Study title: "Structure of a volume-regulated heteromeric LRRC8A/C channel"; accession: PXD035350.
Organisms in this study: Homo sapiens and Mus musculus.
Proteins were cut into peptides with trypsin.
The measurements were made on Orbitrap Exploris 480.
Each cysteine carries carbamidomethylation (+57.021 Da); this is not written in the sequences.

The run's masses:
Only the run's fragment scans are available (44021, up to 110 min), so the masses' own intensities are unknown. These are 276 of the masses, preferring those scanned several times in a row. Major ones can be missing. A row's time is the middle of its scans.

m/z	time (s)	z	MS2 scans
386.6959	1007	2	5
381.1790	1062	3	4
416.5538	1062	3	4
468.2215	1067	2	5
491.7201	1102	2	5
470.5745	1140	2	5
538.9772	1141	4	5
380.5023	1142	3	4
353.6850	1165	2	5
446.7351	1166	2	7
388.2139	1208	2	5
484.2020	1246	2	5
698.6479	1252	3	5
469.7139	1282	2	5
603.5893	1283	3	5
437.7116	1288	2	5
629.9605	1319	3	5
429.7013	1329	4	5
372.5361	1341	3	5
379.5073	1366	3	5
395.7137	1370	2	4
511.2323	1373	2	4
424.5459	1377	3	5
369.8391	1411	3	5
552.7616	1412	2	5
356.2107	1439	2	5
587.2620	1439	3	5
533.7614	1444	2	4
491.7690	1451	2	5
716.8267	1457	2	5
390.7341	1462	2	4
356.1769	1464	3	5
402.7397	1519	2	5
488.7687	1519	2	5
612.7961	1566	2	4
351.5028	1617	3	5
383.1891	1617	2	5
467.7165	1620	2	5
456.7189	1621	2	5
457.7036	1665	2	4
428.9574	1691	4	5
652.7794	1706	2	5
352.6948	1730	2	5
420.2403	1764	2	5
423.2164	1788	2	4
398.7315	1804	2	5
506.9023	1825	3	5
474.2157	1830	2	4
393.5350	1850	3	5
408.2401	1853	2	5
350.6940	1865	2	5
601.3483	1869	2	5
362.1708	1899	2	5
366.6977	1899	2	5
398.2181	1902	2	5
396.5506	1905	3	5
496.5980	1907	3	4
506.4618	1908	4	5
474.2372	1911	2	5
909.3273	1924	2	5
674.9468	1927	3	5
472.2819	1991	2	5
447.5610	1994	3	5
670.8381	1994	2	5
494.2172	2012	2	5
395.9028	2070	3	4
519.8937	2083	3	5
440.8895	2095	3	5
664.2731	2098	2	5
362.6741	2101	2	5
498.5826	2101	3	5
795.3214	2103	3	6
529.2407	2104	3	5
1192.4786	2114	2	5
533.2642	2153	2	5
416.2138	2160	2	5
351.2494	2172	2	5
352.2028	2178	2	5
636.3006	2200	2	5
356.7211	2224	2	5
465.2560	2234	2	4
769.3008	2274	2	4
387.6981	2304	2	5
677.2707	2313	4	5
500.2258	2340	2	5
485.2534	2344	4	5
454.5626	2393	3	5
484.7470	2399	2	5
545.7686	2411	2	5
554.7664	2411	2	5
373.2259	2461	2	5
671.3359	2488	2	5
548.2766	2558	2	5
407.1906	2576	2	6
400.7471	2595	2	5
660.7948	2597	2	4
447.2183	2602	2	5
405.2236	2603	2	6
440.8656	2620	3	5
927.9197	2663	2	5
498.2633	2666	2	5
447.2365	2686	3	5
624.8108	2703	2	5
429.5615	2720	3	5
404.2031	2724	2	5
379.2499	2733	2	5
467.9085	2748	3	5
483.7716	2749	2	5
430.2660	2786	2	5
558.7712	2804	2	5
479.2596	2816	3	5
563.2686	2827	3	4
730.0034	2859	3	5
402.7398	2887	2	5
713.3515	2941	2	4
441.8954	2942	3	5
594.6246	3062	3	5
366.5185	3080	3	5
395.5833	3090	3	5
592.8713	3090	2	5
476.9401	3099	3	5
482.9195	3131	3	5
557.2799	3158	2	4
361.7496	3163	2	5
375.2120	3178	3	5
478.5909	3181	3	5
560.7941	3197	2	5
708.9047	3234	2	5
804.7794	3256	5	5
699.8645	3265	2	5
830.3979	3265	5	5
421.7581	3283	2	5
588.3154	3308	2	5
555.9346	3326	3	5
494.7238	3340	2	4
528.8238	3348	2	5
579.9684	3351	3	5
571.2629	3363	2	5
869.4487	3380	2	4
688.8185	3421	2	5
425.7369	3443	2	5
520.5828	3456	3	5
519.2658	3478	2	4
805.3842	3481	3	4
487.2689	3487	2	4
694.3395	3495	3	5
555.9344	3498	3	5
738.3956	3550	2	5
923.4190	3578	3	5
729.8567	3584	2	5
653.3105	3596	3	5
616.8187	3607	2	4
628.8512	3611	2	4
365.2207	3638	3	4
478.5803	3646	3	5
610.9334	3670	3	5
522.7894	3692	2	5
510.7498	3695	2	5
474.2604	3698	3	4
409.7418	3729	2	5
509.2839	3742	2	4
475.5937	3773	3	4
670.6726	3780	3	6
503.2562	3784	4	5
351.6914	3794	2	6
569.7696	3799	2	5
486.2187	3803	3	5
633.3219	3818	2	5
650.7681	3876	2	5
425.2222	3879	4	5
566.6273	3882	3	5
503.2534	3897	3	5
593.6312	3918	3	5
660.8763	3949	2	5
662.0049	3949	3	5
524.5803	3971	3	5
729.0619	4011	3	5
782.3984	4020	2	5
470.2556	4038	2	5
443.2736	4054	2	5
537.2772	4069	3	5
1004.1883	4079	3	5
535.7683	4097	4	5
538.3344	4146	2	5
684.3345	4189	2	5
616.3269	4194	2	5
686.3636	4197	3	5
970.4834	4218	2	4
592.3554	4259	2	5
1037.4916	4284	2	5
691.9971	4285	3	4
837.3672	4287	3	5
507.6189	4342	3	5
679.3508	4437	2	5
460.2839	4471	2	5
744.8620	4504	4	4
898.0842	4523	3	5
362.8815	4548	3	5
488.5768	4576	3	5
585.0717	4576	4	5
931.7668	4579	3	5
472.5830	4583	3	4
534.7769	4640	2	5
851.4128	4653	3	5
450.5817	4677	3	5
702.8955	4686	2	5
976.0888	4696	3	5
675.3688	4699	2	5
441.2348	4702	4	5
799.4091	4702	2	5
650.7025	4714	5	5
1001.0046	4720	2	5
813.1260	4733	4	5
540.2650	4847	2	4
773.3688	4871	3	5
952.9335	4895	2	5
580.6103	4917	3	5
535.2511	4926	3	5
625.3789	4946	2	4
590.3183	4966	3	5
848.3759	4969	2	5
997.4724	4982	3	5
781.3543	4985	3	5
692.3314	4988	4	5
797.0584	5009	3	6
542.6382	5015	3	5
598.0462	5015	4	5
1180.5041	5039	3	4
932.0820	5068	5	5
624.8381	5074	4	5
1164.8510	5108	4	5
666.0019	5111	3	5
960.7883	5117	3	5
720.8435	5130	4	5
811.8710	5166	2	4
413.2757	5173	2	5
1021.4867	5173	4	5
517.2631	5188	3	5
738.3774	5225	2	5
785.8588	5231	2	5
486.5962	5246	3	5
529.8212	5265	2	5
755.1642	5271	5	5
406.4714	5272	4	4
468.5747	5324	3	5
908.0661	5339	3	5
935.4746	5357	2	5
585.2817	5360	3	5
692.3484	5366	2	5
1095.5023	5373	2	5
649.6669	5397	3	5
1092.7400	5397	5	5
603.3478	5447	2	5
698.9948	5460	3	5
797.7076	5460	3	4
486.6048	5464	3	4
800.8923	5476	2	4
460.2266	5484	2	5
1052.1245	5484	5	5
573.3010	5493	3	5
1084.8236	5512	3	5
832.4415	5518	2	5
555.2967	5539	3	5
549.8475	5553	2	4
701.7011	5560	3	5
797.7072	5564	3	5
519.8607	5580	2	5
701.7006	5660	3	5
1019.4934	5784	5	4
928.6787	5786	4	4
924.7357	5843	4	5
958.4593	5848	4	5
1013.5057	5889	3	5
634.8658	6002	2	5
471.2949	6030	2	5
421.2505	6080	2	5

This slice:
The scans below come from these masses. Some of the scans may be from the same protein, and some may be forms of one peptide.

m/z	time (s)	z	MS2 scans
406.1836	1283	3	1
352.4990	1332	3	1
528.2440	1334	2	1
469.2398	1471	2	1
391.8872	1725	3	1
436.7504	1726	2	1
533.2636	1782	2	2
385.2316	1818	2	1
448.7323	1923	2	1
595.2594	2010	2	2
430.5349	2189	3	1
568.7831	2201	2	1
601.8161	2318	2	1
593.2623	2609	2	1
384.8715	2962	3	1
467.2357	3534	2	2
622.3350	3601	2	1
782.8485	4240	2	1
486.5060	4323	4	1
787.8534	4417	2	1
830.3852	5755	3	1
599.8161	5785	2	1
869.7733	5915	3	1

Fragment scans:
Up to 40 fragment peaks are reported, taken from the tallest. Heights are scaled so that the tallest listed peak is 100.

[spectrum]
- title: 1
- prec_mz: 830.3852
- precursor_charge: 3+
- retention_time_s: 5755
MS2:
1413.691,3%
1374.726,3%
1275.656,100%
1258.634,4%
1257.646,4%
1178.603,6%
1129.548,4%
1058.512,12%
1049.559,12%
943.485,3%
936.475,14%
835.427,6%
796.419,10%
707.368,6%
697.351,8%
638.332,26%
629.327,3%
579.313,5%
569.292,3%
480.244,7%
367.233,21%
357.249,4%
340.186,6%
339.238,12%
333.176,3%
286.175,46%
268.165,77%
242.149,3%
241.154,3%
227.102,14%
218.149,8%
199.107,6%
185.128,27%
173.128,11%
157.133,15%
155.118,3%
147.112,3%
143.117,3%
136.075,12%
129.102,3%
Peak annotations:
y11: 1413.69
y10-H2O: 1258.63
a2: 143.12
Y immonium: 136.08
Hits:
1. VAYTEADYYHTELWMEQALR: 0.60
2. TSGMPEICQEYSGTLRRNSM(+15.99)R: 0.05
Likely co-fragmented peptide: ALTVPELTQQVFDAK, charge 2, m/z 830.45; its peaks: y1 147.11, b2 185.13, y2 218.15, b3 286.18, y3 333.18, y4 480.24, y5 579.31, y6 707.37, y7 835.43, y8 936.48, y9 1049.56, y10 1178.60, y11 1275.66, y12 1374.73

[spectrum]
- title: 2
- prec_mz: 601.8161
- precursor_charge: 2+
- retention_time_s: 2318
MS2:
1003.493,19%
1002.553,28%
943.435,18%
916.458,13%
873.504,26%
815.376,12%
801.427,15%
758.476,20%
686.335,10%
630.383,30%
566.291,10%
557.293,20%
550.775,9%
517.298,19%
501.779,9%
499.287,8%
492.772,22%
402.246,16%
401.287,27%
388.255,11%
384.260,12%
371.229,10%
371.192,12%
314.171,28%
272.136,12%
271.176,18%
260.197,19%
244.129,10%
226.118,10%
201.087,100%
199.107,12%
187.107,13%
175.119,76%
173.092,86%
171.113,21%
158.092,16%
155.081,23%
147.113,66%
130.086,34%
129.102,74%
Peak annotations:
y1: 147.11
y2: 260.20
y3: 388.26
y4: 517.30
y5: 630.38
y6: 758.48
y7: 873.50
y8: 1002.55
y8++: 501.78
b2: 201.09
b6: 686.34
b7: 815.38
b8: 943.44
y1-H2O: 129.10
y1-NH3: 130.09
y3-NH3: 371.23
y4-H2O: 499.29
y8-H2O++: 492.77
y9-H2O++: 557.29
a2: 173.09
internal DK: 244.13
internal LEQ: 371.19
Hits:
1. AEEDKLEQIK: 0.99

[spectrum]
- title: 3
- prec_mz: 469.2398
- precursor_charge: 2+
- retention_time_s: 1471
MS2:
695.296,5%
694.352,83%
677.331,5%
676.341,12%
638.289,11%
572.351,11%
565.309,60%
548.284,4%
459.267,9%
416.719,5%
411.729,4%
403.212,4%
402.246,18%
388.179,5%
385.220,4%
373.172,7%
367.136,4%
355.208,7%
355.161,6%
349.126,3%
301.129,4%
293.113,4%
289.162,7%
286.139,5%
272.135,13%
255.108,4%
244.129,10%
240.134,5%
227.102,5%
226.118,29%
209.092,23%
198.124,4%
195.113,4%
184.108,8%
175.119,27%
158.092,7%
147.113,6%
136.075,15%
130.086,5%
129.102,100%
Peak annotations:
y1: 175.12
y2: 289.16
y3: 402.25
y4: 565.31
y5: 694.35
y6++: 411.73
b2: 244.13
b3: 373.17
y1-NH3: 158.09
y2-NH3: 272.14
y3-NH3: 385.22
y4-NH3: 548.28
y5-H2O: 676.34
y5-NH3: 677.33
y6-NH3++: 403.21
b2-H2O: 226.12
b2-NH3: 227.10
b3-H2O: 355.16
internal EY: 293.11
Y immonium: 136.08
Hits:
1. DKEYLNR: 0.99

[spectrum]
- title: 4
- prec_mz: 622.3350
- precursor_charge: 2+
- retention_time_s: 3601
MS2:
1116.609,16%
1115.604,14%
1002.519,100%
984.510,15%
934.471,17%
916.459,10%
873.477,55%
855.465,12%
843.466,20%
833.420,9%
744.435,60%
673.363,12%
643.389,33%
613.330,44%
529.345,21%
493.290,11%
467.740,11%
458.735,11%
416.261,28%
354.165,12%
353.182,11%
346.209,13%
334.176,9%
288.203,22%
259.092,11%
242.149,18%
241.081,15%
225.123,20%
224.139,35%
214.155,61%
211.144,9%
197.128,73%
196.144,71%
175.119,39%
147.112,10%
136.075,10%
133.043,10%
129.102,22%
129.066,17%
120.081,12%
Peak annotations:
y1: 175.12
y2: 288.20
y3: 416.26
y4: 529.35
y5: 643.39
y6: 744.44
y7: 873.48
y8: 1002.52
y9: 1115.60
b2: 242.15
y7-H2O: 855.47
y8-H2O: 984.51
b2-H2O: 224.14
b2-NH3: 225.12
b3-H2O: 353.18
b3-NH3: 354.17
a2: 214.16
precursor-H2O++: 613.33
internal EE-H2O: 241.08
internal EE: 259.09
y9 M+1: 1116.61
Hits:
1. QLEETNLQLR: 0.99

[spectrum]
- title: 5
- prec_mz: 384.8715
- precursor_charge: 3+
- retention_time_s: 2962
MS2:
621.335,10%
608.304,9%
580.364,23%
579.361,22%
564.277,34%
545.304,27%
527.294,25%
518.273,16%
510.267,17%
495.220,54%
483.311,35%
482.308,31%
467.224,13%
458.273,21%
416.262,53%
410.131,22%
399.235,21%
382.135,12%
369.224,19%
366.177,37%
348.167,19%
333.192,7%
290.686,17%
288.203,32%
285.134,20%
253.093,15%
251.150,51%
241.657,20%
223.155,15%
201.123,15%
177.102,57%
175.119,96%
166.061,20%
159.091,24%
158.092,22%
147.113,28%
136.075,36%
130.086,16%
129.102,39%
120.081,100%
Peak annotations:
y1: 175.12
y2: 288.20
y3: 416.26
y4: 545.30
b2: 251.15
b3: 366.18
b4: 495.22
b5: 608.30
y1-NH3: 158.09
y3-NH3: 399.24
y4-H2O: 527.29
b3-H2O: 348.17
a2: 223.16
a4: 467.22
internal HD: 253.09
internal HDE: 382.14
Hits:
1. LHDELEQIR: 0.99

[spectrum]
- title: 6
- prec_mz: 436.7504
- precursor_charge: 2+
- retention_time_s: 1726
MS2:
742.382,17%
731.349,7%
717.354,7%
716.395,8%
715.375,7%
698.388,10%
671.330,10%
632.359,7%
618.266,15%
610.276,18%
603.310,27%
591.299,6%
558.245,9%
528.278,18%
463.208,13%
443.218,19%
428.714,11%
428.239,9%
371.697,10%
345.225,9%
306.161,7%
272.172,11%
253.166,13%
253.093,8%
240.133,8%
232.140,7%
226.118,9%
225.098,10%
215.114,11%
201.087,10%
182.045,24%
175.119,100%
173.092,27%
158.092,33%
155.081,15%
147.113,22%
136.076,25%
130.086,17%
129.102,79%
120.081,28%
Peak annotations:
y1: 175.12
y2: 232.14
y3: 345.23
y5: 603.31
b4: 528.28
b6: 698.39
y1-NH3: 158.09
y2-NH3: 215.11
y6-NH3: 742.38
y6-NH3++: 371.70
b2-NH3: 253.17
precursor-NH3++: 428.24
Hits:
1. LREELGR: 0.90

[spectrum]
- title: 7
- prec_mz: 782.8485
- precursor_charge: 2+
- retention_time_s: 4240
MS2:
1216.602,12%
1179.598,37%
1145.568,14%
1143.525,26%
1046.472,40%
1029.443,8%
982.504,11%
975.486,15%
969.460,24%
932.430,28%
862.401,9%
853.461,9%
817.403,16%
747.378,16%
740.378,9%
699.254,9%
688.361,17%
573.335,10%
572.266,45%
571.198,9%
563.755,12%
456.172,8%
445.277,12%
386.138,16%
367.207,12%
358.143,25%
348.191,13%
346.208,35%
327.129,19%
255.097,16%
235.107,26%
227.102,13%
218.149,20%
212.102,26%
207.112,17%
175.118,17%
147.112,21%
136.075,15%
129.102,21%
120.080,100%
Peak annotations:
y1: 147.11
y2: 218.15
y4: 346.21
y5: 445.28
y6: 573.34
y7: 688.36
y8: 817.40
y9: 932.43
y10: 1046.47
y11: 1143.53
y11++: 572.27
y1-H2O: 129.10
y10-NH3: 1029.44
y11-NH3++: 563.76
internal PN: 212.10
internal PND: 327.13
internal PNDE: 456.17
internal PNDED: 571.20
internal PNDEDQ: 699.25
F immonium: 120.08
Y immonium: 136.08
Hits:
1. (-17.03)-QYFPNDEDQVGAAK: 0.99

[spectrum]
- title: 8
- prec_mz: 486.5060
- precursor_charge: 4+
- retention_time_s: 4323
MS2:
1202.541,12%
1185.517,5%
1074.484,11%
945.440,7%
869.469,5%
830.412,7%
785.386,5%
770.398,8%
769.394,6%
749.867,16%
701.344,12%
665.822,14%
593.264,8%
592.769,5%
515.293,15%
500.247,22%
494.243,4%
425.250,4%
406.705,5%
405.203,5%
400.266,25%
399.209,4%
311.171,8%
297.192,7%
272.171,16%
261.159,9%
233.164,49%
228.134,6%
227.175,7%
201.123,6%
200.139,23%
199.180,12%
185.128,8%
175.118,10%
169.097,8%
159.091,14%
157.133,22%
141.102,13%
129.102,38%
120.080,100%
Peak annotations:
y1: 175.12
y2: 272.17
y3: 400.27
y4: 515.29
y6: 830.41
y7: 945.44
y8: 1074.48
y9: 1202.54
y10++: 665.82
y11++: 701.34
y12++: 749.87
y12+++: 500.25
y13++: 785.39
b2: 261.16
y6-H2O++: 406.71
y9-NH3: 1185.52
y9-H2O++: 592.77
y9-NH3++: 593.26
a2: 233.16
internal AP-CO: 141.10
internal LA-CO: 157.13
internal AP: 169.10
internal LA: 185.13
internal IL-CO: 199.18
internal AK: 200.14
internal IL: 227.18
internal PAK: 297.19
internal PAKQ: 425.25
F immonium: 120.08
W immonium: 159.09
Hits:
1. FILAPAKQEDEWDKPR: 0.99

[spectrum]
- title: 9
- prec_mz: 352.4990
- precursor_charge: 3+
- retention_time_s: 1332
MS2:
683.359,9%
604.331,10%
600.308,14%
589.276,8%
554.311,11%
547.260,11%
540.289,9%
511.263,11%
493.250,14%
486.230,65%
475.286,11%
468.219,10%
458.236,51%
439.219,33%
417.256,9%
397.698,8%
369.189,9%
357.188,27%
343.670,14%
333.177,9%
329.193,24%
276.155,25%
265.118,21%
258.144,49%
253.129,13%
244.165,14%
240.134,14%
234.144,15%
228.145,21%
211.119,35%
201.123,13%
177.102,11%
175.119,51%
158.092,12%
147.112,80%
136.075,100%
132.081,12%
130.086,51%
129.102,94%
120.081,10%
Peak annotations:
y1: 147.11
y2: 276.16
y3: 439.22
b2: 228.15
b3: 357.19
b4: 486.23
y1-H2O: 129.10
y1-NH3: 130.09
y2-H2O: 258.14
b2-NH3: 211.12
b4-H2O: 468.22
a3: 329.19
a4: 458.24
Y immonium: 136.08
Hits:
1. AREEMYEK: 0.99

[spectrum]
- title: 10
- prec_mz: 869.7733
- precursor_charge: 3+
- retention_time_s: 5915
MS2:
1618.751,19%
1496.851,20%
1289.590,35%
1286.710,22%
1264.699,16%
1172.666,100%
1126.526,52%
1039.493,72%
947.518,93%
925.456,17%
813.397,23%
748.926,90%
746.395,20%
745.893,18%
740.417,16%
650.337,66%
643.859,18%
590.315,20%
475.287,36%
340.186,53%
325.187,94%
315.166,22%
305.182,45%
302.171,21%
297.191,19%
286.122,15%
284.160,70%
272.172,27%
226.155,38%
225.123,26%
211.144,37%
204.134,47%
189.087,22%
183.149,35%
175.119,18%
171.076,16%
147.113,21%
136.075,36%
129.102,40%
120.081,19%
Peak annotations:
y1: 175.12
y6: 650.34
y7: 813.40
y9: 1039.49
y10: 1126.53
y11: 1289.59
y14: 1618.75
b2: 189.09
b3: 302.17
b2-H2O: 171.08
b3-H2O: 284.16
internal INS: 315.17
internal LFLT: 475.29
F immonium: 120.08
Y immonium: 136.08
Hits:
1. STLINSLFLTDLYSPEYPGPSHR: 0.90

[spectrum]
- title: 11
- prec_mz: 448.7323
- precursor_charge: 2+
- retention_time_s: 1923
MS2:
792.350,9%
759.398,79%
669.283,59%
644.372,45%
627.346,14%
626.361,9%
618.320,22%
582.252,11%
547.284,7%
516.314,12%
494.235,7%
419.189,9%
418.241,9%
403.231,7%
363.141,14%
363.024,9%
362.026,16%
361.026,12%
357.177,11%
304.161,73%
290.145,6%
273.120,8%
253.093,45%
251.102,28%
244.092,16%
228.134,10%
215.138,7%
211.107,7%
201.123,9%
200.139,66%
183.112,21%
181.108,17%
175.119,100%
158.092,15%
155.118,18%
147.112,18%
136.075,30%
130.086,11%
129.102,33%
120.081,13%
Peak annotations:
y1: 175.12
y2: 290.15
y3: 403.23
y4: 516.31
y5: 644.37
y6: 759.40
b2: 253.09
b4: 494.24
b5++: 304.16
y1-NH3: 158.09
y2-NH3: 273.12
y5-H2O: 626.36
y5-NH3: 627.35
b3-H2O: 363.14
internal DQ: 244.09
internal DQL: 357.18
Hits:
1. HDQLLDR: 0.99

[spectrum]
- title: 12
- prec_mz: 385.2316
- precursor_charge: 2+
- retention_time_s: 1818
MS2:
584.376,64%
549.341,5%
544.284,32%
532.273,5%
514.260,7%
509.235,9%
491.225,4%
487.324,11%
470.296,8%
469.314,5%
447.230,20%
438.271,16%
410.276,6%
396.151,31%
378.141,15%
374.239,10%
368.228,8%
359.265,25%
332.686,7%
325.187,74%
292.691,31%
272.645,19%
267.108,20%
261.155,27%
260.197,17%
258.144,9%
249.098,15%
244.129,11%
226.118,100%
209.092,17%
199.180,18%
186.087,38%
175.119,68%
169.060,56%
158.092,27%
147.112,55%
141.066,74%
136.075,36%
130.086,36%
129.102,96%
Peak annotations:
y1: 147.11
y2: 260.20
y3: 359.27
y4: 487.32
y5: 584.38
y5++: 292.69
b2: 186.09
y1-H2O: 129.10
y1-NH3: 130.09
y4-H2O: 469.31
y4-NH3: 470.30
b2-NH3: 169.06
a2: 158.09
internal PQV: 325.19
internal PQVL: 438.27
Hits:
1. ANPQVLK: 0.99

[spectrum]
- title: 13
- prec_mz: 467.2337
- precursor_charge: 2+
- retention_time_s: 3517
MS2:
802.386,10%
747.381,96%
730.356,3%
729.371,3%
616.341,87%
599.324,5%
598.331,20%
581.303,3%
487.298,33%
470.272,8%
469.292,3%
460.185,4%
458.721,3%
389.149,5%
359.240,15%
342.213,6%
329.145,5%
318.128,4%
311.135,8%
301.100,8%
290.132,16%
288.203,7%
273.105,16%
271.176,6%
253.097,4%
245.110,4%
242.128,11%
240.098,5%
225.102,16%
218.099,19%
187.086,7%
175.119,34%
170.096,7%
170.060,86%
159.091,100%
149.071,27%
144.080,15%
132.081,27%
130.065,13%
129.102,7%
Peak annotations:
y1: 175.12
y2: 288.20
y3: 359.24
y4: 487.30
y5: 616.34
y6: 747.38
b2: 318.13
y2-NH3: 271.18
y3-NH3: 342.21
y4-NH3: 470.27
y5-H2O: 598.33
y6-H2O: 729.37
y6-NH3: 730.36
a2: 290.13
precursor-NH3++: 458.72
internal EQA-H2O: 311.14
internal EQA: 329.15
internal MEQ: 389.15
internal MEQA: 460.19
W immonium: 159.09
Hits:
1. WMEQALR: 0.99

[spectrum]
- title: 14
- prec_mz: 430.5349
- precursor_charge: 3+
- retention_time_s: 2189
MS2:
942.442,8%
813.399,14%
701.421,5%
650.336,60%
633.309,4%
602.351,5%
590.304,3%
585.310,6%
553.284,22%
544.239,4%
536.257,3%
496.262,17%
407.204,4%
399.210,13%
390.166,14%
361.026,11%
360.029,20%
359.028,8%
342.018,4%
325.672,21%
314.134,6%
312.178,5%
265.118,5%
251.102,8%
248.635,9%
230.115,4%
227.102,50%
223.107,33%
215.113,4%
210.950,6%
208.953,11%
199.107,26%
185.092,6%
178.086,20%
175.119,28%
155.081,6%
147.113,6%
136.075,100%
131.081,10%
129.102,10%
Against scan 10, the neutral mass is about 1317.72 Da lighter. Recurring here: that scan's y1, y6 and y7.
Peak annotations:
y1: 175.12
y2: 312.18
y3: 399.21
y4: 496.26
y4++: 248.64
y5: 553.28
y6: 650.34
y6++: 325.67
y7: 813.40
y7++: 407.20
y8: 942.44
b2: 251.10
y5-NH3: 536.26
y6-NH3: 633.31
a2: 223.11
internal PG: 155.08
internal SP: 185.09
internal PE-CO: 199.11
internal PE: 227.10
internal SPE: 314.13
internal PEY: 390.17
internal PEYPG: 544.24
Y immonium: 136.08
Hits:
1. YSPEYPGPSHR: 0.99

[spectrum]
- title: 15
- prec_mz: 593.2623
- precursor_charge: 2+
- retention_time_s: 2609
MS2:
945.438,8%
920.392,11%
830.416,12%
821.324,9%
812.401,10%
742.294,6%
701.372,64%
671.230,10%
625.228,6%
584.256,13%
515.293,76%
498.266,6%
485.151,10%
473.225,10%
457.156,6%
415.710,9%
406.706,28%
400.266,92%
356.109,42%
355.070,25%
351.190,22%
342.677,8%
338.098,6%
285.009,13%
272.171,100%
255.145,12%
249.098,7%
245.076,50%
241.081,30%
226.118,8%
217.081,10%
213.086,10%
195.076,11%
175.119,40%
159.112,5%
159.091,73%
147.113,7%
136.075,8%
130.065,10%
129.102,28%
Compared with scan 8, the neutral mass is about 757.48 Da lighter. Shared peaks include that scan's y1, y2, y3, y4, y6 and y7.
Peak annotations:
y1: 175.12
y2: 272.17
y3: 400.27
y4: 515.29
y5: 701.37
y5++: 351.19
y6: 830.42
y6++: 415.71
y7: 945.44
y7++: 473.23
b2: 241.08
b3: 356.11
b4: 485.15
b5: 671.23
y2-NH3: 255.15
y4-NH3: 498.27
y5-NH3++: 342.68
y6-H2O: 812.40
y6-H2O++: 406.71
b3-H2O: 338.10
a2: 213.09
a4: 457.16
precursor-H2O++: 584.26
internal ED-CO: 217.08
internal ED: 245.08
W immonium: 159.09
Hits:
1. (-17.03)-QEDEWDKPR: 0.99

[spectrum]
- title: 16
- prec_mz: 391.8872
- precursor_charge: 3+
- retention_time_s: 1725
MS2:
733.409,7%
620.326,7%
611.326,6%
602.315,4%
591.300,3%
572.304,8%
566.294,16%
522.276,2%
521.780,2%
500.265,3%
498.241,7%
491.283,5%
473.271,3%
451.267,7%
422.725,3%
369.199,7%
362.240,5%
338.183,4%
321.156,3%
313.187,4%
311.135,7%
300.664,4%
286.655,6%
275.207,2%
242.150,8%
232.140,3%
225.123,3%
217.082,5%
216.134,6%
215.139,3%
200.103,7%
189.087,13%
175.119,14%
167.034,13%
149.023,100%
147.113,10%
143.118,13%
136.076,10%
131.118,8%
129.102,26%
Peak annotations:
y1: 147.11
y2: 275.21
y3: 362.24
y4: 491.28
y5: 620.33
y6: 733.41
b2: 242.15
b3: 313.19
y1-H2O: 129.10
y4-H2O: 473.27
y5-H2O: 602.32
y7-NH3++: 422.73
y9-H2O++: 521.78
y9-NH3++: 522.28
b2-NH3: 225.12
Hits:
1. LQAQLEESKK: 0.99

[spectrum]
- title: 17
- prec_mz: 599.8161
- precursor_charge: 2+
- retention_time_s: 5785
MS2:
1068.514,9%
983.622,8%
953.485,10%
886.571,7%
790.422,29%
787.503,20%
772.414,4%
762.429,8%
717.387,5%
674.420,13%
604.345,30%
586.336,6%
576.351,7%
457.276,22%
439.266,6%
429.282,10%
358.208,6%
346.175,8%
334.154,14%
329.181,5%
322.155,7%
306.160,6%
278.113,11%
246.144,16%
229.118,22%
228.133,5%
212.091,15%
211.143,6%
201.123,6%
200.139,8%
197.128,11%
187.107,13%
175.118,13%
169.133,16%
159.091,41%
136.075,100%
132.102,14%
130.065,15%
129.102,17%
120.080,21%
Peak annotations:
y1: 132.10
y2: 246.14
b4: 358.21
b5: 457.28
b6: 604.35
b7: 790.42
b8: 953.49
y2-H2O: 228.13
y2-NH3: 229.12
b5-H2O: 439.27
b6-H2O: 586.34
b7-H2O: 772.41
a5: 429.28
a6: 576.35
a7: 762.43
internal YN: 278.11
internal FW-CO: 306.16
internal GTAV: 329.18
internal FW: 334.15
F immonium: 120.08
Y immonium: 136.08
W immonium: 159.09
Hits:
1. KGTAVFWYNL: 0.99

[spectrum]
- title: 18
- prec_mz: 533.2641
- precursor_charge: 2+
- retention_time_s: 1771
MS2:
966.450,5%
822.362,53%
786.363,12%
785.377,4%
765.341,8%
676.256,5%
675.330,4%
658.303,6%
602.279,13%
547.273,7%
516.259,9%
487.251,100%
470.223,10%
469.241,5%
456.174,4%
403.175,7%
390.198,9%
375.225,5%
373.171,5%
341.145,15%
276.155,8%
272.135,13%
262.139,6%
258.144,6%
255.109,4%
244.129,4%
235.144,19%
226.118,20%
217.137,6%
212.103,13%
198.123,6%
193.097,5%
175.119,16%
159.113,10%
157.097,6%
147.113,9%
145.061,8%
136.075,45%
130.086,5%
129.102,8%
Peak annotations:
y1: 147.11
y2: 262.14
y3: 375.23
y5: 547.27
y6: 675.33
y8: 966.45
y1-H2O: 129.10
y1-NH3: 130.09
y2-H2O: 244.13
y6-NH3: 658.30
y7-H2O: 785.38
a2: 235.14
Y immonium: 136.08
Hits:
1. VYQQGDLDK: 0.98

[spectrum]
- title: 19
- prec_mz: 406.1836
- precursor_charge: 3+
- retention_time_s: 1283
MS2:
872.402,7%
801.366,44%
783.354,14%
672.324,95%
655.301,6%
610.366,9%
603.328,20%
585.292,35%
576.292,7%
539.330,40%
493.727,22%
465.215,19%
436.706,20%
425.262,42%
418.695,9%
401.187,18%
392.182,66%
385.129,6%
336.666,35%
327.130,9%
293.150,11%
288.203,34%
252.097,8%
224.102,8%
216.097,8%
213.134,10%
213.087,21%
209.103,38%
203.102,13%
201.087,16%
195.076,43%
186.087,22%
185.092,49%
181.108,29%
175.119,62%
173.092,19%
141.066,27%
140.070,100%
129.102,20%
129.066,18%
Peak annotations:
y1: 175.12
y2: 288.20
y3: 425.26
y3++: 213.13
y4: 585.29
y4++: 293.15
y5: 672.32
y5++: 336.67
y6: 801.37
y6++: 401.19
y7: 872.40
y7++: 436.71
y8++: 465.22
y9++: 493.73
y5-NH3: 655.30
y6-H2O: 783.35
y6-H2O++: 392.18
b2-H2O: 213.09
b4-H2O: 327.13
a2: 203.10
internal GA: 129.07
internal AE-CO: 173.09
internal GGA: 186.09
internal AE: 201.09
internal TGG: 216.10
internal SCH: 385.13
Hits:
1. ETGGAESCHIR: 0.99

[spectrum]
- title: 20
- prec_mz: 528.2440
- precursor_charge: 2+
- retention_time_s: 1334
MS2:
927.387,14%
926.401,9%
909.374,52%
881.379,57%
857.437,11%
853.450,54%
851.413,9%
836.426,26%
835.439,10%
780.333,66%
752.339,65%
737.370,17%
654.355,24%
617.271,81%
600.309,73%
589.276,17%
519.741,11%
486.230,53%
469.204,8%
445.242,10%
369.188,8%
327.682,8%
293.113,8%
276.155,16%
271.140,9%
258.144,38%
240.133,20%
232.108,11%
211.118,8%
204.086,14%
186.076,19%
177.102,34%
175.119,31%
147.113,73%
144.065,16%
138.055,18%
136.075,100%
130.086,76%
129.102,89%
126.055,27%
Same neutral mass as scan 9, at another charge and at about the same time. Shared peaks include that scan's b4, y1 and y2.
Peak annotations:
y1: 147.11
y2: 276.16
b4: 486.23
b5: 617.27
b6: 780.33
b7: 909.37
y1-H2O: 129.10
y1-NH3: 130.09
y2-H2O: 258.14
b2-NH3: 211.12
b4-NH3: 469.20
a5: 589.28
a6: 752.34
a7: 881.38
internal YE: 293.11
Y immonium: 136.08
Hits:
1. AREEMYEK: 0.99

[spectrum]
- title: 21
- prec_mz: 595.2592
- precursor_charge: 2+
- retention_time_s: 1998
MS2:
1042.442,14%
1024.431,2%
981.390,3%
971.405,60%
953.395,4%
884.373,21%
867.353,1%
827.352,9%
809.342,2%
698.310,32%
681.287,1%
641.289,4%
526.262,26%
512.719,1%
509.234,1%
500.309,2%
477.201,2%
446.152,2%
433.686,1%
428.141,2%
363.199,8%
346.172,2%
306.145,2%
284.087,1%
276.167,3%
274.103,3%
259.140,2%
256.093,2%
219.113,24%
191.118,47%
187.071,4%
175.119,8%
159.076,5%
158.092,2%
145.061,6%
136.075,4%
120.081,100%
Peak annotations:
y1: 175.12
y2: 276.17
y3: 363.20
y4: 526.26
y5: 641.29
y6: 698.31
y7: 827.35
y8: 884.37
y9: 971.41
y10: 1042.44
b2: 219.11
b3: 306.15
y1-NH3: 158.09
y2-NH3: 259.14
y3-NH3: 346.17
y4-NH3: 509.23
y6-NH3: 681.29
y7-H2O: 809.34
y8-NH3: 867.35
y8-H2O++: 433.69
y9-H2O: 953.40
y9-H2O++: 477.20
y10-H2O: 1024.43
y10-H2O++: 512.72
a2: 191.12
internal SG: 145.06
internal AS: 159.08
internal GE: 187.07
internal SGE-H2O: 256.09
internal SGE: 274.10
F immonium: 120.08
Y immonium: 136.08
Hits:
1. FASGEGDYSTR: 0.99

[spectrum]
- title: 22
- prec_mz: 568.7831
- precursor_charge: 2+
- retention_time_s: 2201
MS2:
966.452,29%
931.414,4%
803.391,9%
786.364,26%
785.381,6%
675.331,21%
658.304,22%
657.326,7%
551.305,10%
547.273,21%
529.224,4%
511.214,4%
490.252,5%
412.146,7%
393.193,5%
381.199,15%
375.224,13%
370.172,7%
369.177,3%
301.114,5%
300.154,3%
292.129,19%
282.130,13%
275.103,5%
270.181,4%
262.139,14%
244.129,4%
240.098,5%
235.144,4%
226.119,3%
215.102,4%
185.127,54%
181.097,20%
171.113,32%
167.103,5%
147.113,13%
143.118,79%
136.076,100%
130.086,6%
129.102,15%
Relative to scan 18, the neutral mass is about 71.04 Da heavier. Shared peaks include scan 18's y1, y2, y3, y5, y6 and y8.
Peak annotations:
y1: 147.11
y2: 262.14
y3: 375.22
y4: 490.25
y5: 547.27
y6: 675.33
y7: 803.39
y8: 966.45
b2: 171.11
y1-H2O: 129.10
y1-NH3: 130.09
y2-H2O: 244.13
y6-H2O: 657.33
y6-NH3: 658.30
y7-H2O: 785.38
y7-NH3: 786.36
y7-H2O++: 393.19
a2: 143.12
internal YQ: 292.13
internal QGD: 301.11
Y immonium: 136.08
Hits:
1. AVYQQGDLDK: 0.99

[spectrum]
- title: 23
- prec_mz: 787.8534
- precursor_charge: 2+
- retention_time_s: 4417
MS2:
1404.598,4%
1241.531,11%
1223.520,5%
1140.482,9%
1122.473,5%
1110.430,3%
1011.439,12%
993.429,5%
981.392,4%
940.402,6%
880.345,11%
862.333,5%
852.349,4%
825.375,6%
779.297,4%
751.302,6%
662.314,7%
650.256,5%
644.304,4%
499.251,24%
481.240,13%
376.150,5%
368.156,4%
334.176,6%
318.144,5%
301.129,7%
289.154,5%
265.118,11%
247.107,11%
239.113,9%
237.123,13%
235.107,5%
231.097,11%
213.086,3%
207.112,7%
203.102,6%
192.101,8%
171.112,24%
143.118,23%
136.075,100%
Peak annotations:
y4: 499.25
y5: 662.31
y6: 825.38
y7: 940.40
y8: 1011.44
y9: 1140.48
y10: 1241.53
y11: 1404.60
b2: 171.11
b3: 334.18
y4-H2O: 481.24
y5-H2O: 644.30
y8-H2O: 993.43
y9-H2O: 1122.47
y10-H2O: 1223.52
a2: 143.12
internal TE-CO: 203.10
internal AY-CO: 207.11
internal TE-H2O: 213.09
internal TE: 231.10
internal AY: 235.11
internal YT-CO: 237.12
internal HT: 239.11
internal YT-H2O: 247.11
internal YT: 265.12
internal YH: 301.13
internal HTE: 368.16
Y immonium: 136.08
Hits:
1. VAYTEADYYHTEL: 0.99

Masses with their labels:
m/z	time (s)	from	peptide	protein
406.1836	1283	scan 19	ETGGAESCHIR	PTX3
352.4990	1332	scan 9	AREEMYEK	PIBF1
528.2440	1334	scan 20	AREEMYEK	PIBF1
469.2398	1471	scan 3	DKEYLNR	PIBF1
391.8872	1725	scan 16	LQAQLEESKK	PIBF1
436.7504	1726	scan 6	LREELGR	PTX3 (or a close relative)
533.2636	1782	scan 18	VYQQGDLDK	P4HA1
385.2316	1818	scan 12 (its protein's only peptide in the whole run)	ANPQVLK	PPP2R5C (or a close relative) (rests on one peptide)
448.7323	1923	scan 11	HDQLLDR	PIBF1
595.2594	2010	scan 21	FASGEGDYSTR	P4HA1
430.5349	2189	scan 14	YSPEYPGPSHR	SEPTIN7
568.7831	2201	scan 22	AVYQQGDLDK	P4HA1
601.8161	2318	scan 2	AEEDKLEQIK	P4HA1
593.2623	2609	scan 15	(-17.03)-QEDEWDKPR	P4HA1
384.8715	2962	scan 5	LHDELEQIR	PIBF1
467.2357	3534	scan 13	WMEQALR	P4HA1
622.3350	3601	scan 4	QLEETNLQLR	PIBF1
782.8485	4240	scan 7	(-17.03)-QYFPNDEDQVGAAK	P4HA1
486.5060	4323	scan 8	FILAPAKQEDEWDKPR	P4HA1
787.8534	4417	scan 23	VAYTEADYYHTEL	P4HA1
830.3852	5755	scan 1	VAYTEADYYHTELWMEQALR (uncertain)	P4HA1, if the peptide is right
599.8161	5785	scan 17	KGTAVFWYNL	P4HA1 (or a close relative)
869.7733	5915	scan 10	STLINSLFLTDLYSPEYPGPSHR	SEPTIN7

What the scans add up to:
- Scans 2, 7, 8, 13, 15, 17, 18, 21, 22 and 23: 10 peptides of Prolyl 4-hydroxylase subunit alpha-1 (P4HA1, P13674). These scans cover residues 48-57, 119-132, 173-192, 214-223, 321-336 and 479-499 of its 534 residues. 1 of the peptides could also come from a close relative. Scan 1 may belong here too.
- Scans 3, 4, 5, 9, 11, 16 and 20: 6 peptides of Progesterone-induced-blocking factor 1 (PIBF1, Q8WXW3). These scans cover residues 137-146, 319-325, 344-361, 377-385 and 435-441 of its 757 residues.
- Scans 6 and 19: 2 peptides of Pentraxin-related protein PTX3 (PTX3, P26022). These scans cover residues 88-94 and 350-360 of its 381 residues. 1 of the peptides could also come from a close relative.
- Scans 10 and 14: 2 peptides of Septin-7 (SEPTIN7, Q16181). These scans cover residues 64-86 of its 437 residues.